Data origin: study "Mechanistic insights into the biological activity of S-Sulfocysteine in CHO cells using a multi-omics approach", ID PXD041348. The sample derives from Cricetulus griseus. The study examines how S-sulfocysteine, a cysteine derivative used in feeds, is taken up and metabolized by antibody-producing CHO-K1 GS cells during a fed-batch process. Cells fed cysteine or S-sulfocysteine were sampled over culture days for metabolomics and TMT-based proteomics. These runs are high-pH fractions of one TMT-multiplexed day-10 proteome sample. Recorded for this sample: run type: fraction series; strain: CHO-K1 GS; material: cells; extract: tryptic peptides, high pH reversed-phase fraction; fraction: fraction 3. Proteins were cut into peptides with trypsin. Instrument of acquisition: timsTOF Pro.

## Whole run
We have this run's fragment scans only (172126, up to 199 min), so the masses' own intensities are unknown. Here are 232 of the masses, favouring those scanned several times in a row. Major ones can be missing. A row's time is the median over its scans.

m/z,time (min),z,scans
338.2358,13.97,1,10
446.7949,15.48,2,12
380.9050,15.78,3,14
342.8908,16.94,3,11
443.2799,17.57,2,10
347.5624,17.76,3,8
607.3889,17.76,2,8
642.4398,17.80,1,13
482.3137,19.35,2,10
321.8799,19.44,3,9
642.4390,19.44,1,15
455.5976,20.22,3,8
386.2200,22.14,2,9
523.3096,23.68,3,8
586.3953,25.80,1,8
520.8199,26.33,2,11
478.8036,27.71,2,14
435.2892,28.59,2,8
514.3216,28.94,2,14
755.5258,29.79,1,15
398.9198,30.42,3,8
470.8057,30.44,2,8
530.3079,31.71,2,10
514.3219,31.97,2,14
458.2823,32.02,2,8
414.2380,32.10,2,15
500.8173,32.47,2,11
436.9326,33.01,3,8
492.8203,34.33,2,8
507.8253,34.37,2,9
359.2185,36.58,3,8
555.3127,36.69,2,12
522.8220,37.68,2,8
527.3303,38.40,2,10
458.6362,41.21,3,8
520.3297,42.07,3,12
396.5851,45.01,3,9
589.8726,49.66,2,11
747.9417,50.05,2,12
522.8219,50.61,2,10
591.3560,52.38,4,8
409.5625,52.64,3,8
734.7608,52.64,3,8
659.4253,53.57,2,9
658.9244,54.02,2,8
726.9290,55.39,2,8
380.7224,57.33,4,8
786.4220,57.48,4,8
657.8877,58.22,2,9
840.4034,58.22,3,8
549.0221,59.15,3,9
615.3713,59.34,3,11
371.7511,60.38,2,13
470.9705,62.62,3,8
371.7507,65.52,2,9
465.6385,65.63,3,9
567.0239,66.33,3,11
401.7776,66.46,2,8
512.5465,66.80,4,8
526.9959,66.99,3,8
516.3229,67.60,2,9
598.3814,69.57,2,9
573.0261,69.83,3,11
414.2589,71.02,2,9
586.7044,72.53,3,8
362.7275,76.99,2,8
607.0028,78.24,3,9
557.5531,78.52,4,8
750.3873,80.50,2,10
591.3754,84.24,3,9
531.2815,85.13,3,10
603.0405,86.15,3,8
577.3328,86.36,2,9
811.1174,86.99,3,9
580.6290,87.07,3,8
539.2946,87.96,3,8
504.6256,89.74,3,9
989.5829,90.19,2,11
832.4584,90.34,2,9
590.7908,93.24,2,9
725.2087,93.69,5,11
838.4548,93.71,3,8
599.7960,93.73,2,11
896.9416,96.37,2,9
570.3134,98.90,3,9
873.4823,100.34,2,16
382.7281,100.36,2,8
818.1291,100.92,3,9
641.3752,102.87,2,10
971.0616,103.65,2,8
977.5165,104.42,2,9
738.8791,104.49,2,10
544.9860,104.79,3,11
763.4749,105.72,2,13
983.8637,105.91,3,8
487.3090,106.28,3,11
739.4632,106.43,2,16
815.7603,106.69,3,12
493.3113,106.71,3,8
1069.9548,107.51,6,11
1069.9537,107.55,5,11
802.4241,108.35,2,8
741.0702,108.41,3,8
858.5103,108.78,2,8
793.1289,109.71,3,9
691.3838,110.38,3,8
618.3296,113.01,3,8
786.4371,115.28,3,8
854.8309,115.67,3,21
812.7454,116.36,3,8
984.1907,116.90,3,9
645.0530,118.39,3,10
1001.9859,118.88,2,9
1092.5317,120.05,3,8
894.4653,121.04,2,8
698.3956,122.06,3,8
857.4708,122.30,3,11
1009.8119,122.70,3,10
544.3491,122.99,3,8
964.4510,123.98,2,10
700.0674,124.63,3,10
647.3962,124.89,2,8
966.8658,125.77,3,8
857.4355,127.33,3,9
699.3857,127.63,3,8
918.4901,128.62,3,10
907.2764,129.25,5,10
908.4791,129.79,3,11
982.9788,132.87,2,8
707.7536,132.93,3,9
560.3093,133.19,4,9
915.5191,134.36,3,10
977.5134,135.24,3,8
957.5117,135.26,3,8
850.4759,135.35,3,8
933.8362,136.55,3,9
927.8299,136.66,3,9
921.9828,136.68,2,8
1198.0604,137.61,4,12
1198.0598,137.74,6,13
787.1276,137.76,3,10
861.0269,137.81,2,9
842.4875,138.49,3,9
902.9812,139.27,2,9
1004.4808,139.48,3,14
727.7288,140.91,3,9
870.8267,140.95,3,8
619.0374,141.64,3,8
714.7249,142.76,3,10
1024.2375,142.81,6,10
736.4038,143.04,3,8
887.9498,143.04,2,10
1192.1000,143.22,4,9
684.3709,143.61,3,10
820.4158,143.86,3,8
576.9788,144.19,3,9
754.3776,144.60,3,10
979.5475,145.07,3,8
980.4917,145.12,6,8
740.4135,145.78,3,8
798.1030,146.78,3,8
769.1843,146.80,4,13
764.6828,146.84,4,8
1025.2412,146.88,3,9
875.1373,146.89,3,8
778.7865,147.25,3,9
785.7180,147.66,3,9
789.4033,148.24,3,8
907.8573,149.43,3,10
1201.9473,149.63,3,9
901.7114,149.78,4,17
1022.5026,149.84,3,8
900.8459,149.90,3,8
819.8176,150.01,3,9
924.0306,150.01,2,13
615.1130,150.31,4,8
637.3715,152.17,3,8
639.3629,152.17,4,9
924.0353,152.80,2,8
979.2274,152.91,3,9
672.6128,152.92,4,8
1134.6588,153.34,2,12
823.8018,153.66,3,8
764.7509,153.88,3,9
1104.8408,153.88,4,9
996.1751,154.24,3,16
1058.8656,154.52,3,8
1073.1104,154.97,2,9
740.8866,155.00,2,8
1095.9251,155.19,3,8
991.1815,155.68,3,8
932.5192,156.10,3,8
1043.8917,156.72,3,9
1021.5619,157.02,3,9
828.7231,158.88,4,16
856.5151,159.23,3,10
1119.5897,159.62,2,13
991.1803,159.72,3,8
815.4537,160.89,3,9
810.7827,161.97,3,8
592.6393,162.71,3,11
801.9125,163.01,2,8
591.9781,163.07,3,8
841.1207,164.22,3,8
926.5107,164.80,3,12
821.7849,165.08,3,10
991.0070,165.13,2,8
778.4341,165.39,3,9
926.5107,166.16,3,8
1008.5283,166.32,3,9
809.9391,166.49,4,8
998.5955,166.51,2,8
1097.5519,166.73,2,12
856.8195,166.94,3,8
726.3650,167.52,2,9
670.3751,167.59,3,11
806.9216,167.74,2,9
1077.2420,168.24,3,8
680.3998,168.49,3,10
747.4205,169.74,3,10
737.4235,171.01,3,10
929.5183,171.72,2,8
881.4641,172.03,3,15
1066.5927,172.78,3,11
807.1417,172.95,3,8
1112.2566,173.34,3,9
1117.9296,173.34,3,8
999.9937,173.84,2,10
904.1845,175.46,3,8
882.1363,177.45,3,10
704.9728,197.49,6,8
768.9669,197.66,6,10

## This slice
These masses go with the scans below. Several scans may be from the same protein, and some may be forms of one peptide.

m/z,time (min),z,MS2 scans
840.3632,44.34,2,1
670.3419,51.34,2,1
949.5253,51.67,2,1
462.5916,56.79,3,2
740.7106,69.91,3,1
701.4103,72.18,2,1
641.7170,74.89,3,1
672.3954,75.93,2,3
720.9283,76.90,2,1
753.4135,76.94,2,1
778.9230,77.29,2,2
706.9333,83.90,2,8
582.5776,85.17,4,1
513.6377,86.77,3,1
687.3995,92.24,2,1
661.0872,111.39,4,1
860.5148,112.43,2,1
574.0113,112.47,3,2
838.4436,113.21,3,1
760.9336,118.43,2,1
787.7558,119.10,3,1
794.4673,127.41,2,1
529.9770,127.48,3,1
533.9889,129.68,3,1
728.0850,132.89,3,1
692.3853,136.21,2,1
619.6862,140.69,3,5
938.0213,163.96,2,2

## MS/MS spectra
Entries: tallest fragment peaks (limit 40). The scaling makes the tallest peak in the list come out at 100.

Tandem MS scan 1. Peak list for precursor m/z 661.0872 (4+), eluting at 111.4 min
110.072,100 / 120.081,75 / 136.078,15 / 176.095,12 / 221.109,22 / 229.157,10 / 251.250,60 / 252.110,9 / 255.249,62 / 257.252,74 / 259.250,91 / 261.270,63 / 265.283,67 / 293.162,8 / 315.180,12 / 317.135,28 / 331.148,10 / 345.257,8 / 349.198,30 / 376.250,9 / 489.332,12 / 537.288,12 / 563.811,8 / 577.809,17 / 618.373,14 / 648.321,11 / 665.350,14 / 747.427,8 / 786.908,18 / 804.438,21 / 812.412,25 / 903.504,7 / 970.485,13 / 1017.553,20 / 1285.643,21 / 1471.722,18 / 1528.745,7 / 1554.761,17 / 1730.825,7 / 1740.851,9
Proposed sequence: [+304.2071]-AIEEGVNHMWTVSAFQQHPR (prob. 99%)
Annotation:
110.072,100 immonium H / 120.081,75 immonium F / 136.078,15 ? / 176.095,12 ? / 221.109,22 ? / 229.157,10 ? / 251.250,60 ? / 252.110,9 int. NH / 255.249,62 ? / 257.252,74 ? / 259.250,91 ? / 261.270,63 ? / 265.283,67 ? / 293.162,8 ? / 315.180,12 ? / 317.135,28 ? / 331.148,10 ? / 345.257,8 ? / 349.198,30 ? / 376.250,9 b1 / 489.332,12 b2 / 537.288,12 y4 / 563.811,8 ? / 577.809,17 b8^2 / 618.373,14 b3 / 648.321,11 y5-NH3 / 665.350,14 y5 / 747.427,8 b4 / 786.908,18 ? / 804.438,21 b5 / 812.412,25 y6 / 903.504,7 b6 / 970.485,13 y8 / 1017.553,20 b7 / 1285.643,21 b9 / 1471.722,18 b10 / 1528.745,7 ? / 1554.761,17 b11-H2O / 1730.825,7 ? / 1740.851,9 b13-H2O

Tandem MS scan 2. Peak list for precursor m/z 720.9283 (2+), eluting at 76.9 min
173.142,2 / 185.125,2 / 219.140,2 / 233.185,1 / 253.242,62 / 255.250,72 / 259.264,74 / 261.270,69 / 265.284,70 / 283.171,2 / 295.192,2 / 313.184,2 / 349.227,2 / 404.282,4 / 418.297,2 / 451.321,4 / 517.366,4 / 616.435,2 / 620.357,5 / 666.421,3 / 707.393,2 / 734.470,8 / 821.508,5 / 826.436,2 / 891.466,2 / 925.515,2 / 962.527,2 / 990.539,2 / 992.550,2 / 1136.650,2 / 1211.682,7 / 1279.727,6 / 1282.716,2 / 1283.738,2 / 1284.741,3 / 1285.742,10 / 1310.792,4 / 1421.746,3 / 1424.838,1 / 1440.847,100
Proposed sequence: [+304.2071]-LSDSPSVK[+304.2071] (prob. 90%)
Annotation:
173.142,2 ? / 185.125,2 ? / 219.140,2 ? / 233.185,1 ? / 253.242,62 ? / 255.250,72 ? / 259.264,74 ? / 261.270,69 ? / 265.284,70 ? / 283.171,2 ? / 295.192,2 ? / 313.184,2 ? / 349.227,2 ? / 404.282,4 ? / 418.297,2 b1 / 451.321,4 y1 / 517.366,4 ? / 616.435,2 ? / 620.357,5 b3 / 666.421,3 ? / 707.393,2 b4 / 734.470,8 y4 / 821.508,5 y5 / 826.436,2 ? / 891.466,2 b6 / 925.515,2 ? / 962.527,2 ? / 990.539,2 b7 / 992.550,2 ? / 1136.650,2 ? / 1211.682,7 ? / 1279.727,6 ? / 1282.716,2 ? / 1283.738,2 ? / 1284.741,3 ? / 1285.742,10 ? / 1310.792,4 ? / 1421.746,3 ? / 1424.838,1 ? / 1440.847,100 precursor

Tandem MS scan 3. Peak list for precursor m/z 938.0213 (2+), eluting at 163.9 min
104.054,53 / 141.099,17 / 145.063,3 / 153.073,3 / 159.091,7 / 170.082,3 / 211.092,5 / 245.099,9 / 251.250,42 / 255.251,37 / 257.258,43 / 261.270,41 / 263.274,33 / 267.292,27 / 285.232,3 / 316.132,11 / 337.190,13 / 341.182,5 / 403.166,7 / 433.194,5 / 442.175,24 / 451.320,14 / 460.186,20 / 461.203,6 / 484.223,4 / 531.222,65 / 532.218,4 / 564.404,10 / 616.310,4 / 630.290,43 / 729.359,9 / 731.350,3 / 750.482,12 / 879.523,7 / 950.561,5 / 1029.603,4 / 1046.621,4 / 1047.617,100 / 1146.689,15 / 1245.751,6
Proposed sequence: [+42.0106]-AMASGAVVVPAEWIK[+304.2071] (prob. 99%)
Annotation:
104.054,53 immonium M / 141.099,17 ? / 145.063,3 ? / 153.073,3 ? / 159.091,7 immonium W / 170.082,3 ? / 211.092,5 ? / 245.099,9 ? / 251.250,42 ? / 255.251,37 ? / 257.258,43 ? / 261.270,41 ? / 263.274,33 ? / 267.292,27 ? / 285.232,3 ? / 316.132,11 b3 / 337.190,13 ? / 341.182,5 ? / 403.166,7 b4 / 433.194,5 ? / 442.175,24 b5-H2O / 451.320,14 y1 / 460.186,20 b5 / 461.203,6 ? / 484.223,4 ? / 531.222,65 b6 / 532.218,4 ? / 564.404,10 y2 / 616.310,4 ? / 630.290,43 b7 / 729.359,9 b8 / 731.350,3 ? / 750.482,12 y3 / 879.523,7 y4 / 950.561,5 y5 / 1029.603,4 y6-H2O / 1046.621,4 ? / 1047.617,100 y6 / 1146.689,15 y7 / 1245.751,6 y8

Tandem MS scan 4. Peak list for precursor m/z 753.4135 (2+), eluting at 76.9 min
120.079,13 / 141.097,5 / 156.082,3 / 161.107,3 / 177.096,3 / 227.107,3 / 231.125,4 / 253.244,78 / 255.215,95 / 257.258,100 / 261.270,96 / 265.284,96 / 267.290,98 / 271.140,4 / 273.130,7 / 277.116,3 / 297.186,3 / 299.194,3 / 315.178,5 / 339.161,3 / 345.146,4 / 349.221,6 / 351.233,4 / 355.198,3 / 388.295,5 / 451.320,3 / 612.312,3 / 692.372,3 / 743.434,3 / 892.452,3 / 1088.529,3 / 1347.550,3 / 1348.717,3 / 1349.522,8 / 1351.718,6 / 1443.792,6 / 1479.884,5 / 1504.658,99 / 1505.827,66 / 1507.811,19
Proposed sequence: [+304.2071]-LNC[+57.0215]AEYK[+304.2071] (prob. 90%)
Annotation:
120.079,13 ? / 141.097,5 ? / 156.082,3 ? / 161.107,3 ? / 177.096,3 ? / 227.107,3 ? / 231.125,4 ? / 253.244,78 ? / 255.215,95 ? / 257.258,100 ? / 261.270,96 ? / 265.284,96 ? / 267.290,98 ? / 271.140,4 ? / 273.130,7 ? / 277.116,3 ? / 297.186,3 ? / 299.194,3 ? / 315.178,5 ? / 339.161,3 ? / 345.146,4 ? / 349.221,6 ? / 351.233,4 ? / 355.198,3 ? / 388.295,5 ? / 451.320,3 y1 / 612.312,3 ? / 692.372,3 b3 / 743.434,3 ? / 892.452,3 b5 / 1088.529,3 y6 / 1347.550,3 ? / 1348.717,3 ? / 1349.522,8 ? / 1351.718,6 ? / 1443.792,6 ? / 1479.884,5 ? / 1504.658,99 ? / 1505.827,66 precursor / 1507.811,19 ?

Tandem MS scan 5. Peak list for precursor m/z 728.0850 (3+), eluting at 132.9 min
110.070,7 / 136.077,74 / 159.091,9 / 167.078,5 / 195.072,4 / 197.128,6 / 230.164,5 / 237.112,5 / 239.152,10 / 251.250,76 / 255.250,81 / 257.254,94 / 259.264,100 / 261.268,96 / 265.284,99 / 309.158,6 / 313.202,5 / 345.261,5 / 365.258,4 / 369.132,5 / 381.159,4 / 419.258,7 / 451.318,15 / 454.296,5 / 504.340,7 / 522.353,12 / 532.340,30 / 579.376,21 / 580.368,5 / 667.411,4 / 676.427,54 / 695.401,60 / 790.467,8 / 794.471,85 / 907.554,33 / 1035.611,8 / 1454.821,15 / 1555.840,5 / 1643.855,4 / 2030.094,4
Proposed sequence: [+304.2071]-NIYVLQELDNPGAK[+304.2071] (prob. 99%)
Annotation:
110.070,7 ? / 136.077,74 immonium Y / 159.091,9 ? / 167.078,5 ? / 195.072,4 ? / 197.128,6 ? / 230.164,5 ? / 237.112,5 ? / 239.152,10 ? / 251.250,76 ? / 255.250,81 ? / 257.254,94 ? / 259.264,100 ? / 261.268,96 ? / 265.284,99 ? / 309.158,6 ? / 313.202,5 ? / 345.261,5 ? / 365.258,4 ? / 369.132,5 ? / 381.159,4 ? / 419.258,7 b1 / 451.318,15 y1 / 454.296,5 ? / 504.340,7 a2 / 522.353,12 y2 / 532.340,30 b2 / 579.376,21 y3 / 580.368,5 ? / 667.411,4 a3 / 676.427,54 y4 / 695.401,60 b3 / 790.467,8 y5 / 794.471,85 b4 / 907.554,33 b5 / 1035.611,8 b6 / 1454.821,15 ? / 1555.840,5 ? / 1643.855,4 b12-NH3 / 2030.094,4 ?

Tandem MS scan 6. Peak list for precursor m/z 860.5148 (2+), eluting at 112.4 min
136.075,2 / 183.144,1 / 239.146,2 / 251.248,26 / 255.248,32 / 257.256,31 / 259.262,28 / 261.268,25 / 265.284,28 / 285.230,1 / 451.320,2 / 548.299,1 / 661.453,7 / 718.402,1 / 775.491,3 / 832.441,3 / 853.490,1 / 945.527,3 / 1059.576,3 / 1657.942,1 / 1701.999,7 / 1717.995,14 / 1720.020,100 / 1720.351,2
Proposed sequence: [+304.2071]-QDGLNLNPLK[+304.2071] (prob. 90%)
Annotation:
136.075,2 ? / 183.144,1 ? / 239.146,2 ? / 251.248,26 ? / 255.248,32 ? / 257.256,31 ? / 259.262,28 ? / 261.268,25 ? / 265.284,28 ? / 285.230,1 ? / 451.320,2 y1 / 548.299,1 b2 / 661.453,7 y3 / 718.402,1 b4 / 775.491,3 y4 / 832.441,3 b5 / 853.490,1 ? / 945.527,3 b6 / 1059.576,3 b7 / 1657.942,1 ? / 1701.999,7 ? / 1717.995,14 ? / 1720.020,100 precursor / 1720.351,2 ?

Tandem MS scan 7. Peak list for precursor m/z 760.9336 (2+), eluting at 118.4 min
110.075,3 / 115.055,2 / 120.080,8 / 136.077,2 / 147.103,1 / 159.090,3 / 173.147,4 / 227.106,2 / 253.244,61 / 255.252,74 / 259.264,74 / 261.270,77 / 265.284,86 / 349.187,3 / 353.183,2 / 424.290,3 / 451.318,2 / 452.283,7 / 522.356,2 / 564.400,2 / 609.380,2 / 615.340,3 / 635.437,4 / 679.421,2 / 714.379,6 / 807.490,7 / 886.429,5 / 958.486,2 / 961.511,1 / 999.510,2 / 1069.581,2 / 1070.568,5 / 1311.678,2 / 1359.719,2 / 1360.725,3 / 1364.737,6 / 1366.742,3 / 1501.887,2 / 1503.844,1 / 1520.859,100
Proposed sequence: [+304.2071]-FFDGDLAK[+304.2071] (prob. 90%)
Annotation:
110.075,3 ? / 115.055,2 ? / 120.080,8 immonium F / 136.077,2 ? / 147.103,1 ? / 159.090,3 ? / 173.147,4 ? / 227.106,2 ? / 253.244,61 ? / 255.252,74 ? / 259.264,74 ? / 261.270,77 ? / 265.284,86 ? / 349.187,3 ? / 353.183,2 ? / 424.290,3 a1 / 451.318,2 y1 / 452.283,7 b1 / 522.356,2 y2 / 564.400,2 ? / 609.380,2 ? / 615.340,3 ? / 635.437,4 y3 / 679.421,2 ? / 714.379,6 b3 / 807.490,7 y5 / 886.429,5 b5 / 958.486,2 ? / 961.511,1 ? / 999.510,2 b6 / 1069.581,2 y7 / 1070.568,5 ? / 1311.678,2 ? / 1359.719,2 ? / 1360.725,3 ? / 1364.737,6 ? / 1366.742,3 ? / 1501.887,2 ? / 1503.844,1 ? / 1520.859,100 precursor

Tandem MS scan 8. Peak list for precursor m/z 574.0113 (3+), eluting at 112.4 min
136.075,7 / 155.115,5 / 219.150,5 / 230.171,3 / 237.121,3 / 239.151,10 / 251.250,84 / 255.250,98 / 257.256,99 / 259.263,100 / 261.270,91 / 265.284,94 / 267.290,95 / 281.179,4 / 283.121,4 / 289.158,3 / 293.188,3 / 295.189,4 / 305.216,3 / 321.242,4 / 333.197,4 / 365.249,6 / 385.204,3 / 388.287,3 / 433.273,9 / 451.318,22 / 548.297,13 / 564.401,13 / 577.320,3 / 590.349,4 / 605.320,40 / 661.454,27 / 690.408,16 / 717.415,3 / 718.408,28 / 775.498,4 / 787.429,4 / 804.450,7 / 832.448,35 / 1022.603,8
The same neutral mass as scan 6, in a different charge state and at about the same time. Shared peaks include that scan's b2, b4, b5, y1, y3 and y4.
Proposed sequence: [+304.2071]-QDGLNLNPLK[+304.2071] (prob. 99%)
Annotation:
136.075,7 ? / 155.115,5 ? / 219.150,5 ? / 230.171,3 ? / 237.121,3 ? / 239.151,10 ? / 251.250,84 ? / 255.250,98 ? / 257.256,99 ? / 259.263,100 ? / 261.270,91 ? / 265.284,94 ? / 267.290,95 ? / 281.179,4 ? / 283.121,4 ? / 289.158,3 ? / 293.188,3 ? / 295.189,4 ? / 305.216,3 intact tag / 321.242,4 ? / 333.197,4 ? / 365.249,6 ? / 385.204,3 ? / 388.287,3 ? / 433.273,9 b1 / 451.318,22 y1 / 548.297,13 b2 / 564.401,13 y2 / 577.320,3 a3 / 590.349,4 ? / 605.320,40 b3 / 661.454,27 y3 / 690.408,16 a4 / 717.415,3 ? / 718.408,28 b4 / 775.498,4 y4 / 787.429,4 ? / 804.450,7 a5 / 832.448,35 b5 / 1022.603,8 ?

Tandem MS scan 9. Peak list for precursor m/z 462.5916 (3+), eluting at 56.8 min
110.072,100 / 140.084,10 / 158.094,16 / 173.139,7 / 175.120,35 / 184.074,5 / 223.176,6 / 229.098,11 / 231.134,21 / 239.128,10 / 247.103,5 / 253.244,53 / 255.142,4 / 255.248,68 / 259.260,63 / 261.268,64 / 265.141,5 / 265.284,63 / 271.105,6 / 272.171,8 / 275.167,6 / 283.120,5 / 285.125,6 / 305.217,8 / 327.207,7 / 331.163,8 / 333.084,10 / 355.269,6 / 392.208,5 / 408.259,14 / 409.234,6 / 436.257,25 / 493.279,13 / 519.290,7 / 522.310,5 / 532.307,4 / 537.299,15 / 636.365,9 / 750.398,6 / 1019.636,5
Proposed sequence: [+304.2071]-MTVNNLHPR (prob. 99%)
Annotation:
110.072,100 immonium H / 140.084,10 ? / 158.094,16 y1-NH3 / 173.139,7 ? / 175.120,35 y1 / 184.074,5 ? / 223.176,6 ? / 229.098,11 ? / 231.134,21 ? / 239.128,10 ? / 247.103,5 ? / 253.244,53 ? / 255.142,4 y2-NH3 / 255.248,68 ? / 259.260,63 ? / 261.268,64 ? / 265.141,5 ? / 265.284,63 ? / 271.105,6 ? / 272.171,8 y2 / 275.167,6 ? / 283.120,5 ? / 285.125,6 ? / 305.217,8 ? / 327.207,7 ? / 331.163,8 ? / 333.084,10 ? / 355.269,6 ? / 392.208,5 y3-NH3 / 408.259,14 a1 / 409.234,6 y3 / 436.257,25 b1 / 493.279,13 ? / 519.290,7 b2-H2O / 522.310,5 y4 / 532.307,4 ? / 537.299,15 b2 / 636.365,9 b3 / 750.398,6 y6 / 1019.636,5 ?

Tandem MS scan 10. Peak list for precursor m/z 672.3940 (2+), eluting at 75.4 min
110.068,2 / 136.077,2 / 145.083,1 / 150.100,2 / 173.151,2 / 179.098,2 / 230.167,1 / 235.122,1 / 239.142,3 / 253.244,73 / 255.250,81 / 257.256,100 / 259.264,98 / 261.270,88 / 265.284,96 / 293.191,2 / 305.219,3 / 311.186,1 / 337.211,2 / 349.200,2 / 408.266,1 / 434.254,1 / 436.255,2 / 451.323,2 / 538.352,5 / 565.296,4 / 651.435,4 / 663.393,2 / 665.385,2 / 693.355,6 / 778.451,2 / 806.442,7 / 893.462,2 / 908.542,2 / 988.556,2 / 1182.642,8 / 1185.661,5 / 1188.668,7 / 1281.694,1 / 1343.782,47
Proposed sequence: [+304.2071]-MEAGLSK[+304.2071] (prob. 20%) or [+304.2071]-MEALGSK[+304.2071] (prob. 20%)
The peaks leave doubt about the order of one residue pair.
Annotation under the best match:
110.068,2 ? / 136.077,2 ? / 145.083,1 ? / 150.100,2 ? / 173.151,2 ? / 179.098,2 ? / 230.167,1 ? / 235.122,1 ? / 239.142,3 ? / 253.244,73 ? / 255.250,81 ? / 257.256,100 ? / 259.264,98 ? / 261.270,88 ? / 265.284,96 ? / 293.191,2 ? / 305.219,3 ? / 311.186,1 ? / 337.211,2 ? / 349.200,2 ? / 408.266,1 a1 / 434.254,1 ? / 436.255,2 b1 / 451.323,2 y1 / 538.352,5 y2 / 565.296,4 b2 / 651.435,4 y3 / 663.393,2 precursor-H2O^2 / 665.385,2 ? / 693.355,6 b4 / 778.451,2 ? / 806.442,7 b5 / 893.462,2 b6 / 908.542,2 y6 / 988.556,2 ? / 1182.642,8 ? / 1185.661,5 ? / 1188.668,7 ? / 1281.694,1 ? / 1343.782,47 precursor

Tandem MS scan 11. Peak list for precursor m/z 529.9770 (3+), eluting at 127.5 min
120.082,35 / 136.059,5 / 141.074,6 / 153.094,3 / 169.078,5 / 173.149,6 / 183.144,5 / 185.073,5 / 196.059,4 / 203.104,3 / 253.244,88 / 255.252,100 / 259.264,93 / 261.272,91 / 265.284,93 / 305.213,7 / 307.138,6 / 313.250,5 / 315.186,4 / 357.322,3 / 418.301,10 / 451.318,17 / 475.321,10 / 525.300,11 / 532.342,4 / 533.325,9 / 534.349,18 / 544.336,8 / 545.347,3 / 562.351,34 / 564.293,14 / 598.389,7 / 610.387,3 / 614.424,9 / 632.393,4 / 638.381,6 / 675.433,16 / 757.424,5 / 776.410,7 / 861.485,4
Proposed sequence: [+304.2071]-LGSLADEFK[+304.2071] (prob. 99%)
Annotation:
120.082,35 immonium F / 136.059,5 ? / 141.074,6 ? / 153.094,3 ? / 169.078,5 ? / 173.149,6 ? / 183.144,5 ? / 185.073,5 ? / 196.059,4 ? / 203.104,3 ? / 253.244,88 ? / 255.252,100 ? / 259.264,93 ? / 261.272,91 ? / 265.284,93 ? / 305.213,7 intact tag / 307.138,6 ? / 313.250,5 ? / 315.186,4 ? / 357.322,3 ? / 418.301,10 b1 / 451.318,17 y1 / 475.321,10 b2 / 525.300,11 ? / 532.342,4 ? / 533.325,9 ? / 534.349,18 a3 / 544.336,8 b3-H2O / 545.347,3 ? / 562.351,34 b3 / 564.293,14 ? / 598.389,7 y2 / 610.387,3 ? / 614.424,9 ? / 632.393,4 ? / 638.381,6 ? / 675.433,16 b4 / 757.424,5 ? / 776.410,7 ? / 861.485,4 b6

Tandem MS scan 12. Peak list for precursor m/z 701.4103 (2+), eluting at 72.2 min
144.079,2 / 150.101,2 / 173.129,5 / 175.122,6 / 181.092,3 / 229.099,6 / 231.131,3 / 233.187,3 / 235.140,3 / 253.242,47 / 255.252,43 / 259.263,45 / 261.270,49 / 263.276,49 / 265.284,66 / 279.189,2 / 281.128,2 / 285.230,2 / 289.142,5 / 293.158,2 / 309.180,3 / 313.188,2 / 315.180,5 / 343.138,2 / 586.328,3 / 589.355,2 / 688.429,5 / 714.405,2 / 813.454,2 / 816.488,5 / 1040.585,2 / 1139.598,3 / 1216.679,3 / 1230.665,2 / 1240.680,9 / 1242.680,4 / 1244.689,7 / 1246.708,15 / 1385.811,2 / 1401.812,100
Proposed sequence: [+304.2071]-GGGLVQPGGSLR (prob. 80%)
Annotation:
144.079,2 ? / 150.101,2 ? / 173.129,5 ? / 175.122,6 ? / 181.092,3 ? / 229.099,6 ? / 231.131,3 ? / 233.187,3 ? / 235.140,3 ? / 253.242,47 ? / 255.252,43 ? / 259.263,45 ? / 261.270,49 ? / 263.276,49 ? / 265.284,66 ? / 279.189,2 ? / 281.128,2 ? / 285.230,2 ? / 289.142,5 ? / 293.158,2 ? / 309.180,3 ? / 313.188,2 ? / 315.180,5 ? / 343.138,2 ? / 586.328,3 y6 / 589.355,2 b4 / 688.429,5 b5 / 714.405,2 ? / 813.454,2 y8 / 816.488,5 b6 / 1040.585,2 y11 / 1139.598,3 ? / 1216.679,3 ? / 1230.665,2 ? / 1240.680,9 ? / 1242.680,4 ? / 1244.689,7 ? / 1246.708,15 ? / 1385.811,2 ? / 1401.812,100 precursor

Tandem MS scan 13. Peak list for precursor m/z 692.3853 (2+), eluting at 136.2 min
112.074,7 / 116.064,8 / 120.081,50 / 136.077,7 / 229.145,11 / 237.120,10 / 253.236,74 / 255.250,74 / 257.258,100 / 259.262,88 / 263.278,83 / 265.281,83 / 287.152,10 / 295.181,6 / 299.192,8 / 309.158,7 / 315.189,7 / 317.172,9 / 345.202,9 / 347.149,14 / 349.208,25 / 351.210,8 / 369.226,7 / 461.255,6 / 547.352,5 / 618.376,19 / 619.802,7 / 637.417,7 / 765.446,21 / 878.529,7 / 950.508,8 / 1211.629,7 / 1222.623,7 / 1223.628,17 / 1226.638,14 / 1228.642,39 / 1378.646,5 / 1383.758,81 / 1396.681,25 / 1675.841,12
Proposed sequence: [+304.2071]-ELAFLEAMR (prob. 90%)
Annotation:
112.074,7 ? / 116.064,8 ? / 120.081,50 immonium F / 136.077,7 ? / 229.145,11 ? / 237.120,10 ? / 253.236,74 ? / 255.250,74 ? / 257.258,100 ? / 259.262,88 ? / 263.278,83 ? / 265.281,83 ? / 287.152,10 ? / 295.181,6 ? / 299.192,8 ? / 309.158,7 ? / 315.189,7 ? / 317.172,9 ? / 345.202,9 ? / 347.149,14 ? / 349.208,25 ? / 351.210,8 ? / 369.226,7 ? / 461.255,6 ? / 547.352,5 ? / 618.376,19 b3 / 619.802,7 ? / 637.417,7 ? / 765.446,21 b4 / 878.529,7 b5 / 950.508,8 y8 / 1211.629,7 ? / 1222.623,7 ? / 1223.628,17 ? / 1226.638,14 ? / 1228.642,39 ? / 1378.646,5 ? / 1383.758,81 precursor / 1396.681,25 ? / 1675.841,12 ?

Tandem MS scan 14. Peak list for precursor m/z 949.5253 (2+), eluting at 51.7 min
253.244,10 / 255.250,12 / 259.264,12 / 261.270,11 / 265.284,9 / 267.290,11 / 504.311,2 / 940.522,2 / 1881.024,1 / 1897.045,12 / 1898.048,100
Proposed sequence: [+304.2071]-AQPTPSSSATQSK[+304.2071] (prob. 60%)
Annotation:
253.244,10 ? / 255.250,12 ? / 259.264,12 ? / 261.270,11 ? / 265.284,9 ? / 267.290,11 ? / 504.311,2 b2 / 940.522,2 precursor-H2O^2 / 1881.024,1 ? / 1897.045,12 ? / 1898.048,100 precursor

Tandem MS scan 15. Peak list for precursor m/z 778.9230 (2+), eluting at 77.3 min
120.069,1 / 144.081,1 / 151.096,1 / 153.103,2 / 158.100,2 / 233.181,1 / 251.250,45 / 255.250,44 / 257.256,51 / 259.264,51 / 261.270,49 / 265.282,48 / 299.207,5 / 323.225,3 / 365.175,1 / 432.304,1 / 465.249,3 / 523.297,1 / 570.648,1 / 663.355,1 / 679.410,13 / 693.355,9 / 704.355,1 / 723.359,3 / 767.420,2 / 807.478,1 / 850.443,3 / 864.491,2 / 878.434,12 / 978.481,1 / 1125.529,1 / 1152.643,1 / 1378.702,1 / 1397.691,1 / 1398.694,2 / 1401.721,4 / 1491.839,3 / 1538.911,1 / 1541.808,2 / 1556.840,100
Proposed sequence: [+304.2071]-C[+57.0215]LDGQPMK[+304.2071] (prob. 90%)
Annotation:
120.069,1 ? / 144.081,1 ? / 151.096,1 ? / 153.103,2 ? / 158.100,2 ? / 233.181,1 ? / 251.250,45 ? / 255.250,44 ? / 257.256,51 ? / 259.264,51 ? / 261.270,49 ? / 265.282,48 ? / 299.207,5 ? / 323.225,3 ? / 365.175,1 ? / 432.304,1 ? / 465.249,3 b1 / 523.297,1 ? / 570.648,1 ? / 663.355,1 ? / 679.410,13 y3 / 693.355,9 b3 / 704.355,1 ? / 723.359,3 ? / 767.420,2 ? / 807.478,1 y4 / 850.443,3 a5 / 864.491,2 y5 / 878.434,12 b5 / 978.481,1 ? / 1125.529,1 ? / 1152.643,1 ? / 1378.702,1 ? / 1397.691,1 ? / 1398.694,2 ? / 1401.721,4 ? / 1491.839,3 ? / 1538.911,1 ? / 1541.808,2 ? / 1556.840,100 precursor

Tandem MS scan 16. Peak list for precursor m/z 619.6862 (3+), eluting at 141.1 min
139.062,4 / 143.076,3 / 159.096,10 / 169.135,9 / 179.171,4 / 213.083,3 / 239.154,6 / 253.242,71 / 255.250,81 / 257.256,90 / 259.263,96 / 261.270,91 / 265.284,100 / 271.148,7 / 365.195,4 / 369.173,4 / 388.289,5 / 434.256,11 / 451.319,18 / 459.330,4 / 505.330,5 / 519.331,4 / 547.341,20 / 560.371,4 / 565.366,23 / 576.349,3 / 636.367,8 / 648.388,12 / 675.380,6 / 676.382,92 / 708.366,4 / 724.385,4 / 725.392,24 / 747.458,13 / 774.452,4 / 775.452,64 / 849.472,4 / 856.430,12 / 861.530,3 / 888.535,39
Proposed sequence: [+304.2071]-ELEVLLMC[+57.0215]NK[+304.2071] (prob. 99%)
Annotation:
139.062,4 ? / 143.076,3 ? / 159.096,10 ? / 169.135,9 ? / 179.171,4 ? / 213.083,3 ? / 239.154,6 ? / 253.242,71 ? / 255.250,81 ? / 257.256,90 ? / 259.263,96 ? / 261.270,91 ? / 265.284,100 ? / 271.148,7 ? / 365.195,4 ? / 369.173,4 ? / 388.289,5 ? / 434.256,11 b1 / 451.319,18 y1 / 459.330,4 ? / 505.330,5 ? / 519.331,4 ? / 547.341,20 b2 / 560.371,4 ? / 565.366,23 y2 / 576.349,3 ? / 636.367,8 ? / 648.388,12 a3 / 675.380,6 ? / 676.382,92 b3 / 708.366,4 y3-NH3 / 724.385,4 ? / 725.392,24 y3 / 747.458,13 a4 / 774.452,4 ? / 775.452,64 b4 / 849.472,4 ? / 856.430,12 y4 / 861.530,3 ? / 888.535,39 b5

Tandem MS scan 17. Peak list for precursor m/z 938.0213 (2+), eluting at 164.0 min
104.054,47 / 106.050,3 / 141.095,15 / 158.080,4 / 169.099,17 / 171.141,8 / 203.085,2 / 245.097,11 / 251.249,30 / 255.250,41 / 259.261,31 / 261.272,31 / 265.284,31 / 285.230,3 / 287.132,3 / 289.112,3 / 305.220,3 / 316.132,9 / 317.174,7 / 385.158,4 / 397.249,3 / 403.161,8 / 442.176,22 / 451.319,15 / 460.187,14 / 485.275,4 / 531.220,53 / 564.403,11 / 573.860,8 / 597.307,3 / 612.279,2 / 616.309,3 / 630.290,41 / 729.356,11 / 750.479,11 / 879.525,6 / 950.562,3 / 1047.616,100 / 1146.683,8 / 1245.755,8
Same precursor as scan 3 and at about the same time. Recurring here: scan 3's y1, y2, y3, y4, y5, y6, y7 and y8.
Proposed sequence: [+42.0106]-AMASGAVVVPAEWIK[+304.2071] (prob. 99%)
Annotation:
104.054,47 immonium M / 106.050,3 ? / 141.095,15 ? / 158.080,4 ? / 169.099,17 ? / 171.141,8 ? / 203.085,2 int. MA / 245.097,11 b2 / 251.249,30 ? / 255.250,41 ? / 259.261,31 ? / 261.272,31 ? / 265.284,31 ? / 285.230,3 ? / 287.132,3 int. ASGA / 289.112,3 ? / 305.220,3 ? / 316.132,9 b3 / 317.174,7 ? / 385.158,4 b4-H2O / 397.249,3 ? / 403.161,8 b4 / 442.176,22 b5-H2O / 451.319,15 y1 / 460.187,14 b5 / 485.275,4 ? / 531.220,53 b6 / 564.403,11 y2 / 573.860,8 ? / 597.307,3 ? / 612.279,2 b7-H2O / 616.309,3 ? / 630.290,41 b7 / 729.356,11 b8 / 750.479,11 y3 / 879.525,6 y4 / 950.562,3 y5 / 1047.616,100 y6 / 1146.683,8 y7 / 1245.755,8 y8

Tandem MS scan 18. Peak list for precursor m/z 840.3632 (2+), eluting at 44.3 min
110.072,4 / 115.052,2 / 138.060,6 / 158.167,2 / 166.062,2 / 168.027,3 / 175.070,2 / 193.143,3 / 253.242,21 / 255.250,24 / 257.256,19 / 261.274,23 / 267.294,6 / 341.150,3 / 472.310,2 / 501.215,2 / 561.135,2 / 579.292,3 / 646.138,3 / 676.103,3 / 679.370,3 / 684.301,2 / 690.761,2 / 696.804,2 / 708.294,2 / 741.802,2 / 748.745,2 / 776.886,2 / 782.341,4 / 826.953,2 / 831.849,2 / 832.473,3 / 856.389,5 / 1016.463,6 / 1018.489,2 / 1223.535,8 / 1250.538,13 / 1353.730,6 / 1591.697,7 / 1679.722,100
Proposed sequence: [+304.2071]-C[+57.0215]NYNC[+57.0215]PHPNEA (prob. 45%)
Annotation:
110.072,4 immonium H / 115.052,2 ? / 138.060,6 ? / 158.167,2 ? / 166.062,2 ? / 168.027,3 ? / 175.070,2 ? / 193.143,3 ? / 253.242,21 ? / 255.250,24 ? / 257.256,19 ? / 261.274,23 ? / 267.294,6 ? / 341.150,3 ? / 472.310,2 ? / 501.215,2 ? / 561.135,2 ? / 579.292,3 b2 / 646.138,3 ? / 676.103,3 ? / 679.370,3 ? / 684.301,2 ? / 690.761,2 ? / 696.804,2 ? / 708.294,2 ? / 741.802,2 ? / 748.745,2 ? / 776.886,2 ? / 782.341,4 ? / 826.953,2 ? / 831.849,2 precursor-NH3^2 / 832.473,3 ? / 856.389,5 b4 / 1016.463,6 ? / 1018.489,2 ? / 1223.535,8 ? / 1250.538,13 b7 / 1353.730,6 ? / 1591.697,7 ? / 1679.722,100 precursor

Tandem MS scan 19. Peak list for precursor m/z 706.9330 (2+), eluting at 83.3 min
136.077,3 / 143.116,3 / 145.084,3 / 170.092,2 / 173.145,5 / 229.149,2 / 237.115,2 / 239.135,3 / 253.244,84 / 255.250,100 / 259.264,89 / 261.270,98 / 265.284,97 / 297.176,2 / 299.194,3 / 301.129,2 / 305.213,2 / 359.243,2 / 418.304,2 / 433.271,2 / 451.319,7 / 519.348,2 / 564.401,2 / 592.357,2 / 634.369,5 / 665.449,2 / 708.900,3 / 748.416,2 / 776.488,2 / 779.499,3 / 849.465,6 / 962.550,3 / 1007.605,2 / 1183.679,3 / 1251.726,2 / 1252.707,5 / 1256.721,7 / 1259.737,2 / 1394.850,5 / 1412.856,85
Proposed sequence: [+304.2071]-TLDNTLK[+304.2071] (prob. 85%)
Annotation:
136.077,3 ? / 143.116,3 ? / 145.084,3 ? / 170.092,2 ? / 173.145,5 ? / 229.149,2 ? / 237.115,2 ? / 239.135,3 ? / 253.244,84 ? / 255.250,100 ? / 259.264,89 ? / 261.270,98 ? / 265.284,97 ? / 297.176,2 ? / 299.194,3 ? / 301.129,2 ? / 305.213,2 intact tag / 359.243,2 ? / 418.304,2 ? / 433.271,2 ? / 451.319,7 y1 / 519.348,2 b2 / 564.401,2 y2 / 592.357,2 ? / 634.369,5 b3 / 665.449,2 y3 / 708.900,3 ? / 748.416,2 b4 / 776.488,2 ? / 779.499,3 y4 / 849.465,6 b5 / 962.550,3 b6 / 1007.605,2 y6 / 1183.679,3 ? / 1251.726,2 ? / 1252.707,5 ? / 1256.721,7 ? / 1259.737,2 ? / 1394.850,5 ? / 1412.856,85 precursor

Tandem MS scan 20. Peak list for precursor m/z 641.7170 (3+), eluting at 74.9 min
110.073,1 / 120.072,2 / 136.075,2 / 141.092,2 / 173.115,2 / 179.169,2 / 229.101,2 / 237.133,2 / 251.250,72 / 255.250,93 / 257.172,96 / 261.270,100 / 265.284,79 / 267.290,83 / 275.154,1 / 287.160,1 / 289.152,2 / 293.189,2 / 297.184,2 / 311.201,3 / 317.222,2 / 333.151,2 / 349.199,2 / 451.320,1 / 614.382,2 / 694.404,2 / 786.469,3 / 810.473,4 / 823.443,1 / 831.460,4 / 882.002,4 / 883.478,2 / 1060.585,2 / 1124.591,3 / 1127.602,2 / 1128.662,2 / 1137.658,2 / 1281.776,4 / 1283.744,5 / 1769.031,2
Proposed sequence: [+304.2071]-K[+304.2071]DDAVTAYK[+304.2071] (prob. 65%)
Annotation:
110.073,1 ? / 120.072,2 ? / 136.075,2 immonium Y / 141.092,2 ? / 173.115,2 ? / 179.169,2 ? / 229.101,2 ? / 237.133,2 ? / 251.250,72 ? / 255.250,93 ? / 257.172,96 ? / 261.270,100 ? / 265.284,79 ? / 267.290,83 ? / 275.154,1 ? / 287.160,1 ? / 289.152,2 ? / 293.189,2 ? / 297.184,2 ? / 311.201,3 ? / 317.222,2 ? / 333.151,2 ? / 349.199,2 ? / 451.320,1 y1 / 614.382,2 y2 / 694.404,2 ? / 786.469,3 y4 / 810.473,4 ? / 823.443,1 ? / 831.460,4 ? / 882.002,4 ? / 883.478,2 ? / 1060.585,2 ? / 1124.591,3 ? / 1127.602,2 ? / 1128.662,2 ? / 1137.658,2 b5 / 1281.776,4 ? / 1283.744,5 ? / 1769.031,2 ?

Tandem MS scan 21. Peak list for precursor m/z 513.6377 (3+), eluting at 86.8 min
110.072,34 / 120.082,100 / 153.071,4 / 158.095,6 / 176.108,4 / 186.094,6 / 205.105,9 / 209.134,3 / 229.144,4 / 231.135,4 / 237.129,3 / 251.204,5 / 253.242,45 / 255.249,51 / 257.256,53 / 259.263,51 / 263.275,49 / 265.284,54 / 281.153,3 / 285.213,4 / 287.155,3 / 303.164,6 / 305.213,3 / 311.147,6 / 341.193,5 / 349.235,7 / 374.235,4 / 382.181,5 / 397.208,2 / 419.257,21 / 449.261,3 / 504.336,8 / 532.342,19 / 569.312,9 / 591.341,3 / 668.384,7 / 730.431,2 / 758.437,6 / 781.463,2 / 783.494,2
Proposed sequence: [+304.2071]-NIPEIVAVHSR (prob. 99%)
Annotation:
110.072,34 immonium H / 120.082,100 ? / 153.071,4 ? / 158.095,6 y1-NH3 / 176.108,4 ? / 186.094,6 ? / 205.105,9 ? / 209.134,3 ? / 229.144,4 ? / 231.135,4 ? / 237.129,3 ? / 251.204,5 ? / 253.242,45 ? / 255.249,51 ? / 257.256,53 ? / 259.263,51 ? / 263.275,49 ? / 265.284,54 ? / 281.153,3 ? / 285.213,4 ? / 287.155,3 ? / 303.164,6 ? / 305.213,3 intact tag / 311.147,6 ? / 341.193,5 ? / 349.235,7 ? / 374.235,4 ? / 382.181,5 y3-NH3 / 397.208,2 ? / 419.257,21 b1 / 449.261,3 ? / 504.336,8 ? / 532.342,19 b2 / 569.312,9 y5 / 591.341,3 ? / 668.384,7 y6 / 730.431,2 ? / 758.437,6 b4 / 781.463,2 y7 / 783.494,2 ?

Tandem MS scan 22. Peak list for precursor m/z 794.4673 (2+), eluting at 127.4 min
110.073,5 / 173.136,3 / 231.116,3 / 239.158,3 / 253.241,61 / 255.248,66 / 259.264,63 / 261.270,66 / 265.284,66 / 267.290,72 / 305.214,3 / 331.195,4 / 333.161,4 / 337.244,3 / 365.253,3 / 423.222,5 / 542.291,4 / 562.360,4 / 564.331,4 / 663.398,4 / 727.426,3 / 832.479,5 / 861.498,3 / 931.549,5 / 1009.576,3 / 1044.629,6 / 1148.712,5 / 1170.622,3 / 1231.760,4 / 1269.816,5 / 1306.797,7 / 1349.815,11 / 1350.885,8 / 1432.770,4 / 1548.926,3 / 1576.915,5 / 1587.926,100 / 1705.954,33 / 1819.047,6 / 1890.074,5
Proposed sequence: [+304.2071]-LGSLADEFK[+304.2071] (prob. 90%)
Annotation:
110.073,5 ? / 173.136,3 ? / 231.116,3 ? / 239.158,3 ? / 253.241,61 ? / 255.248,66 ? / 259.264,63 ? / 261.270,66 ? / 265.284,66 ? / 267.290,72 ? / 305.214,3 intact tag / 331.195,4 ? / 333.161,4 ? / 337.244,3 ? / 365.253,3 ? / 423.222,5 ? / 542.291,4 ? / 562.360,4 b3 / 564.331,4 ? / 663.398,4 ? / 727.426,3 y3 / 832.479,5 ? / 861.498,3 b6 / 931.549,5 ? / 1009.576,3 ? / 1044.629,6 ? / 1148.712,5 ? / 1170.622,3 y8 / 1231.760,4 ? / 1269.816,5 ? / 1306.797,7 ? / 1349.815,11 ? / 1350.885,8 ? / 1432.770,4 ? / 1548.926,3 ? / 1576.915,5 ? / 1587.926,100 precursor / 1705.954,33 ? / 1819.047,6 ? / 1890.074,5 ?

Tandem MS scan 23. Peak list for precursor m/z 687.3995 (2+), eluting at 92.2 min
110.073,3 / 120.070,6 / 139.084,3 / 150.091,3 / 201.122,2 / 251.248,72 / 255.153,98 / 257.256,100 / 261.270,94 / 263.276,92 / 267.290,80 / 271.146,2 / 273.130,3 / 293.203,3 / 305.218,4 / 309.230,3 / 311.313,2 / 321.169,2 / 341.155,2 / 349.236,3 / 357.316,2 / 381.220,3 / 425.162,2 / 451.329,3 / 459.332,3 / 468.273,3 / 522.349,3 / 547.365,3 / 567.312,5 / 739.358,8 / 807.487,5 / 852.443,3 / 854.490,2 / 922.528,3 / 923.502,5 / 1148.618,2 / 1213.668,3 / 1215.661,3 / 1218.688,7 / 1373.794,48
Relative to scan 7, this peptide measures about 147.07 Da lighter. The peaks in common include that scan's y2 and y5. Moved by the same mass: scan 7's b3 to 567.31 (b2 here), b5 to 739.36 (b4 here), b6 to 852.44 (b5 here), y7 to 922.53 (y6 here).
Proposed sequence: [+304.2071]-FDGDLAK[+304.2071] (prob. 55%)
Annotation:
110.073,3 ? / 120.070,6 ? / 139.084,3 ? / 150.091,3 ? / 201.122,2 ? / 251.248,72 ? / 255.153,98 ? / 257.256,100 ? / 261.270,94 ? / 263.276,92 ? / 267.290,80 ? / 271.146,2 ? / 273.130,3 ? / 293.203,3 ? / 305.218,4 ? / 309.230,3 ? / 311.313,2 ? / 321.169,2 ? / 341.155,2 ? / 349.236,3 ? / 357.316,2 ? / 381.220,3 ? / 425.162,2 ? / 451.329,3 ? / 459.332,3 ? / 468.273,3 ? / 522.349,3 y2 / 547.365,3 ? / 567.312,5 b2 / 739.358,8 b4 / 807.487,5 y5 / 852.443,3 b5 / 854.490,2 ? / 922.528,3 y6 / 923.502,5 ? / 1148.618,2 ? / 1213.668,3 ? / 1215.661,3 ? / 1218.688,7 ? / 1373.794,48 precursor

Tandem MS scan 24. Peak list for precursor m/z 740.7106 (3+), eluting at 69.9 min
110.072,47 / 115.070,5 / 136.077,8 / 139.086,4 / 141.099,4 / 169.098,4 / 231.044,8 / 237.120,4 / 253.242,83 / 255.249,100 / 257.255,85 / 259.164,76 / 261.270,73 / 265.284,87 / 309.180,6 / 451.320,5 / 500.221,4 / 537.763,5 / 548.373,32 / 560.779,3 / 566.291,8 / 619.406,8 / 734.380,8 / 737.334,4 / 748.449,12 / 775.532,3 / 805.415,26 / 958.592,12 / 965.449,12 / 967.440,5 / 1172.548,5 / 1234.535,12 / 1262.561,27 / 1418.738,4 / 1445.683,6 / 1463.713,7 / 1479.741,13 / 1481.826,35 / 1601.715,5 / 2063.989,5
Proposed sequence: [+304.2071]-TC[+57.0215]PAAC[+57.0215]HC[+57.0215]PLEAPK[+304.2071] (prob. 99%)
Annotation:
110.072,47 immonium H / 115.070,5 ? / 136.077,8 ? / 139.086,4 ? / 141.099,4 ? / 169.098,4 ? / 231.044,8 ? / 237.120,4 ? / 253.242,83 ? / 255.249,100 ? / 257.255,85 ? / 259.164,76 ? / 261.270,73 ? / 265.284,87 ? / 309.180,6 ? / 451.320,5 y1 / 500.221,4 ? / 537.763,5 ? / 548.373,32 y2 / 560.779,3 ? / 566.291,8 b2 / 619.406,8 y3 / 734.380,8 b4 / 737.334,4 ? / 748.449,12 y4 / 775.532,3 ? / 805.415,26 b5 / 958.592,12 y6 / 965.449,12 b6 / 967.440,5 ? / 1172.548,5 ? / 1234.535,12 ? / 1262.561,27 ? / 1418.738,4 ? / 1445.683,6 ? / 1463.713,7 ? / 1479.741,13 ? / 1481.826,35 ? / 1601.715,5 b11 / 2063.989,5 ?

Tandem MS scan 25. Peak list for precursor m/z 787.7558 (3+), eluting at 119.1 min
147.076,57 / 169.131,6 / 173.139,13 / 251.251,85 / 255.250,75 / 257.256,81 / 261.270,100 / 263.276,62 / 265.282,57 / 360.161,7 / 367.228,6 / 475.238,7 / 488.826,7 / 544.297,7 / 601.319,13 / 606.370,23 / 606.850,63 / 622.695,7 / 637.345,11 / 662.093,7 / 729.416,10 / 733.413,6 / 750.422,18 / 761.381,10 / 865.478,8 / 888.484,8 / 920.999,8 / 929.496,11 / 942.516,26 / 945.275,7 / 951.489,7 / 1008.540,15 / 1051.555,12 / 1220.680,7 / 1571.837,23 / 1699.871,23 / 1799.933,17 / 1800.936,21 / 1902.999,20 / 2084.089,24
Proposed sequence: [+304.2071]-MQTDK[+304.2071]PFDQTTISLQ (prob. 99%)
Annotation:
147.076,57 y1 / 169.131,6 ? / 173.139,13 ? / 251.251,85 ? / 255.250,75 ? / 257.256,81 ? / 261.270,100 ? / 263.276,62 ? / 265.282,57 ? / 360.161,7 ? / 367.228,6 ? / 475.238,7 ? / 488.826,7 ? / 544.297,7 y5-NH3 / 601.319,13 ? / 606.370,23 ? / 606.850,63 b5^2 / 622.695,7 ? / 637.345,11 ? / 662.093,7 ? / 729.416,10 ? / 733.413,6 ? / 750.422,18 ? / 761.381,10 ? / 865.478,8 ? / 888.484,8 ? / 920.999,8 ? / 929.496,11 ? / 942.516,26 ? / 945.275,7 ? / 951.489,7 b11^2 / 1008.540,15 ? / 1051.555,12 b13^2 / 1220.680,7 ? / 1571.837,23 b8 / 1699.871,23 b9 / 1799.933,17 ? / 1800.936,21 b10 / 1902.999,20 ? / 2084.089,24 b13-H2O

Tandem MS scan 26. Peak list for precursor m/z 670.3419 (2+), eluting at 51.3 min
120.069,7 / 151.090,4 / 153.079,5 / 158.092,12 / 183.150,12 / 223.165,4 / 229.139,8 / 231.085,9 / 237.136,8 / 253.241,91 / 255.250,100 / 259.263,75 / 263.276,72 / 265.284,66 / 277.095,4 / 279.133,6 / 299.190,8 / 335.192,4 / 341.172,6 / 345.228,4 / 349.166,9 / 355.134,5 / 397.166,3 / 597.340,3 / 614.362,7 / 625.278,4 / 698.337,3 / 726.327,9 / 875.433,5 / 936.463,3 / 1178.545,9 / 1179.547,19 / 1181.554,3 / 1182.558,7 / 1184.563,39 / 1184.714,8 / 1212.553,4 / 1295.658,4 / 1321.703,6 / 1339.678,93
Proposed sequence: [+304.2071]-C[+57.0215]C[+57.0215]TPLQTR (prob. 90%)
Annotation:
120.069,7 ? / 151.090,4 ? / 153.079,5 ? / 158.092,12 y1-NH3 / 183.150,12 ? / 223.165,4 ? / 229.139,8 ? / 231.085,9 ? / 237.136,8 ? / 253.241,91 ? / 255.250,100 ? / 259.263,75 ? / 263.276,72 ? / 265.284,66 ? / 277.095,4 ? / 279.133,6 ? / 299.190,8 ? / 335.192,4 ? / 341.172,6 ? / 345.228,4 ? / 349.166,9 ? / 355.134,5 ? / 397.166,3 ? / 597.340,3 y5-NH3 / 614.362,7 y5 / 625.278,4 b2 / 698.337,3 a3 / 726.327,9 b3 / 875.433,5 y7 / 936.463,3 b5 / 1178.545,9 ? / 1179.547,19 ? / 1181.554,3 ? / 1182.558,7 ? / 1184.563,39 ? / 1184.714,8 ? / 1212.553,4 ? / 1295.658,4 ? / 1321.703,6 ? / 1339.678,93 precursor

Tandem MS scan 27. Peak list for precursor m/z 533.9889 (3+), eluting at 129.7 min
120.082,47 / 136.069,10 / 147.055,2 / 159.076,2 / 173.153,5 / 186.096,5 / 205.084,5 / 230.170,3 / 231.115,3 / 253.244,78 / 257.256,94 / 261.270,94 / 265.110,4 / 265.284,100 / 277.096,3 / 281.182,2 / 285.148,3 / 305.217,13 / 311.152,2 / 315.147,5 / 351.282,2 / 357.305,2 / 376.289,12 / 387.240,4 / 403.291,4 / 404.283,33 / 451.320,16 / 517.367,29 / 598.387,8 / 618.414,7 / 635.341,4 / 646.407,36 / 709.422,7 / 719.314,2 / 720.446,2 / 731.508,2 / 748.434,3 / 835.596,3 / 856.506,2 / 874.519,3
Proposed sequence: [+304.2071]-VLELDQFK[+304.2071] (prob. 99%)
Annotation:
120.082,47 immonium F / 136.069,10 ? / 147.055,2 ? / 159.076,2 ? / 173.153,5 ? / 186.096,5 ? / 205.084,5 ? / 230.170,3 ? / 231.115,3 ? / 253.244,78 ? / 257.256,94 ? / 261.270,94 ? / 265.110,4 ? / 265.284,100 ? / 277.096,3 ? / 281.182,2 ? / 285.148,3 ? / 305.217,13 ? / 311.152,2 ? / 315.147,5 ? / 351.282,2 ? / 357.305,2 ? / 376.289,12 a1 / 387.240,4 ? / 403.291,4 ? / 404.283,33 b1 / 451.320,16 y1 / 517.367,29 b2 / 598.387,8 y2 / 618.414,7 a3 / 635.341,4 ? / 646.407,36 b3 / 709.422,7 y3-NH3 / 719.314,2 ? / 720.446,2 ? / 731.508,2 ? / 748.434,3 ? / 835.596,3 ? / 856.506,2 b5-H2O / 874.519,3 b5

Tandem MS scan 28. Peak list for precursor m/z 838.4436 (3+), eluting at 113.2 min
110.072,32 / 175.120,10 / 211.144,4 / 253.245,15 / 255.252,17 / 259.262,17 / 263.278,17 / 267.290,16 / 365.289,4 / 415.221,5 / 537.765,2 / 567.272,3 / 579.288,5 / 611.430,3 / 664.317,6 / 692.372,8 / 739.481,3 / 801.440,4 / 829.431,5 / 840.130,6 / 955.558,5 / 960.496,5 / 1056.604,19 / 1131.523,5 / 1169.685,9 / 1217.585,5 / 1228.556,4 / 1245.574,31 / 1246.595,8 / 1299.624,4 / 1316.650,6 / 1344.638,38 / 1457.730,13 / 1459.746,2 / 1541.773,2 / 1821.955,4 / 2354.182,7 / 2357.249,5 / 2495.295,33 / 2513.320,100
Proposed sequence: [+304.2071]-C[+57.0215]NLHMNGNVITSEQPILLR (prob. 99%)
Annotation:
110.072,32 immonium H / 175.120,10 y1 / 211.144,4 int. PI / 253.245,15 ? / 255.252,17 ? / 259.262,17 ? / 263.278,17 ? / 267.290,16 ? / 365.289,4 ? / 415.221,5 b4^2 / 537.765,2 b6^2 / 567.272,3 ? / 579.288,5 b2 / 611.430,3 y5 / 664.317,6 b9-NH3^2 / 692.372,8 b3 / 739.481,3 y6 / 801.440,4 a4 / 829.431,5 b4 / 840.130,6 ? / 955.558,5 y8 / 960.496,5 ? / 1056.604,19 y9 / 1131.523,5 b7 / 1169.685,9 y10 / 1217.585,5 a8 / 1228.556,4 b8-NH3 / 1245.574,31 b8 / 1246.595,8 ? / 1299.624,4 ? / 1316.650,6 a9 / 1344.638,38 b9 / 1457.730,13 b10 / 1459.746,2 ? / 1541.773,2 b11-NH3 / 1821.955,4 y16 / 2354.182,7 ? / 2357.249,5 ? / 2495.295,33 ? / 2513.320,100 precursor

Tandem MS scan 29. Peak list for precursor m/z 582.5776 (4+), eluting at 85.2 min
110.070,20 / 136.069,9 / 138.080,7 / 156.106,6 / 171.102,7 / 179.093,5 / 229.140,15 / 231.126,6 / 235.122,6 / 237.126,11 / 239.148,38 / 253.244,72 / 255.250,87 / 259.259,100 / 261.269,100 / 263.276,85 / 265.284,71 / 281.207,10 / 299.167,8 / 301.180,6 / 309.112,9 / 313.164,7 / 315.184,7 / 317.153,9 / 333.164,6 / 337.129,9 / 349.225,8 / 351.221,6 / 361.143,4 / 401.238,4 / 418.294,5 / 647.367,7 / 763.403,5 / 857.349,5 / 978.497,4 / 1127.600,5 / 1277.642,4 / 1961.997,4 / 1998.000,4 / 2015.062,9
Proposed sequence: unknown

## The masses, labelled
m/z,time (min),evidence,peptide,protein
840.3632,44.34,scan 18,[+304.2071]-C[+57.0215]NYNC[+57.0215]PHPNEA (only a guess),"CCN family member 1 (A0A8C2MGV3), if the peptide is right"
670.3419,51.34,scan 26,[+304.2071]-C[+57.0215]C[+57.0215]TPLQTR,CCN family member 1 (A0A8C2MGV3)
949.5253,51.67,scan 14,[+304.2071]-AQPTPSSSATQSK[+304.2071] (uncertain),"Wdr5, if the peptide is right"
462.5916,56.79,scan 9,[+304.2071]-MTVNNLHPR,Poldip3
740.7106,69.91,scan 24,[+304.2071]-TC[+57.0215]PAAC[+57.0215]HC[+57.0215]PLEAPK[+304.2071],CCN family member 1 (A0A8C2MGV3)
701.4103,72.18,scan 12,[+304.2071]-GGGLVQPGGSLR (uncertain),-
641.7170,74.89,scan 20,[+304.2071]-K[+304.2071]DDAVTAYK[+304.2071] (uncertain),"Poldip3, if the peptide is right"
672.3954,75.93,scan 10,[+304.2071]-MEAGLSK[+304.2071] (only a guess),-
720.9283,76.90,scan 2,[+304.2071]-LSDSPSVK[+304.2071],Poldip3
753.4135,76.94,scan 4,[+304.2071]-LNC[+57.0215]AEYK[+304.2071],CXHXorf38
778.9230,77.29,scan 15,[+304.2071]-C[+57.0215]LDGQPMK[+304.2071],Poldip3
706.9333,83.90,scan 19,[+304.2071]-TLDNTLK[+304.2071],Wdr5
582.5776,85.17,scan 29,not assigned,-
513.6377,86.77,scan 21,[+304.2071]-NIPEIVAVHSR,CXHXorf38
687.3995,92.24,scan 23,[+304.2071]-FDGDLAK[+304.2071] (uncertain),"Gnpda1, if the peptide is right"
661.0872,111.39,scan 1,[+304.2071]-AIEEGVNHMWTVSAFQQHPR,Gnpda1
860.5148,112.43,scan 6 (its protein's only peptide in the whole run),[+304.2071]-QDGLNLNPLK[+304.2071],"DNA/RNA helicase, DEAD/DEAH box type containing protein (A0A061I2H3) (rests on one peptide)"
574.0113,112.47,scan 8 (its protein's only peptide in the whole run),[+304.2071]-QDGLNLNPLK[+304.2071],"DNA/RNA helicase, DEAD/DEAH box type containing protein (A0A061I2H3) (rests on one peptide)"
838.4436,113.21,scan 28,[+304.2071]-C[+57.0215]NLHMNGNVITSEQPILLR,Poldip3
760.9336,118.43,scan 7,[+304.2071]-FFDGDLAK[+304.2071],Gnpda1
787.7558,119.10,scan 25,[+304.2071]-MQTDK[+304.2071]PFDQTTISLQ,Cnn3
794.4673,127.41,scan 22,[+304.2071]-LGSLADEFK[+304.2071],Xrcc6
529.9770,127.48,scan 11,[+304.2071]-LGSLADEFK[+304.2071],Xrcc6
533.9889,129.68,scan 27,[+304.2071]-VLELDQFK[+304.2071],Xrcc6
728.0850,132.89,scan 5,[+304.2071]-NIYVLQELDNPGAK[+304.2071],Xrcc6
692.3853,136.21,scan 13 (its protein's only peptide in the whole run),[+304.2071]-ELAFLEAMR,Ethanolamine-phosphate cytidylyltransferase (A0A061HY16) (rests on one peptide)
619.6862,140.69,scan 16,[+304.2071]-ELEVLLMC[+57.0215]NK[+304.2071],Rpl32
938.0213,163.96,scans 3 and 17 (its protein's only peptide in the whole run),[+42.0106]-AMASGAVVVPAEWIK[+304.2071],THO complex subunit 2 (A0A8C2LW94) (rests on one peptide)

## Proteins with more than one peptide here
- Scans 1 and 7: 2 peptides of Glucosamine-6-phosphate isomerase (Gnpda1, A0A8C2N460). These scans cover residues 173-180 and 215-234 of its 289 residues. Scan 23 may belong here too.
- Scans 2, 9, 15 and 28: 4 peptides of Polymerase delta-interacting protein 3 (Poldip3, A0A8C2LGW2). These scans cover residues 279-287 and 335-369 of its 418 residues. Scan 20 may belong here too.
- Scans 4 and 21: 2 peptides of RIKEN cDNA 1810030O07 gene (CXHXorf38, G3GSG6). These scans cover residues 10-16 and 194-204 of its 320 residues.
- Scans 5, 11, 22 and 27: 3 peptides of X-ray repair cross-complementing protein 6 (Xrcc6, A0A9J7FI19). These scans cover residues 99-112, 114-121 and 516-524 of its 608 residues.
- Scans 24 and 26: 2 peptides of CCN family member 1 (A0A8C2MGV3). These scans cover residues 156-169 and 450-457 of its 509 residues. Scan 18 may belong here too.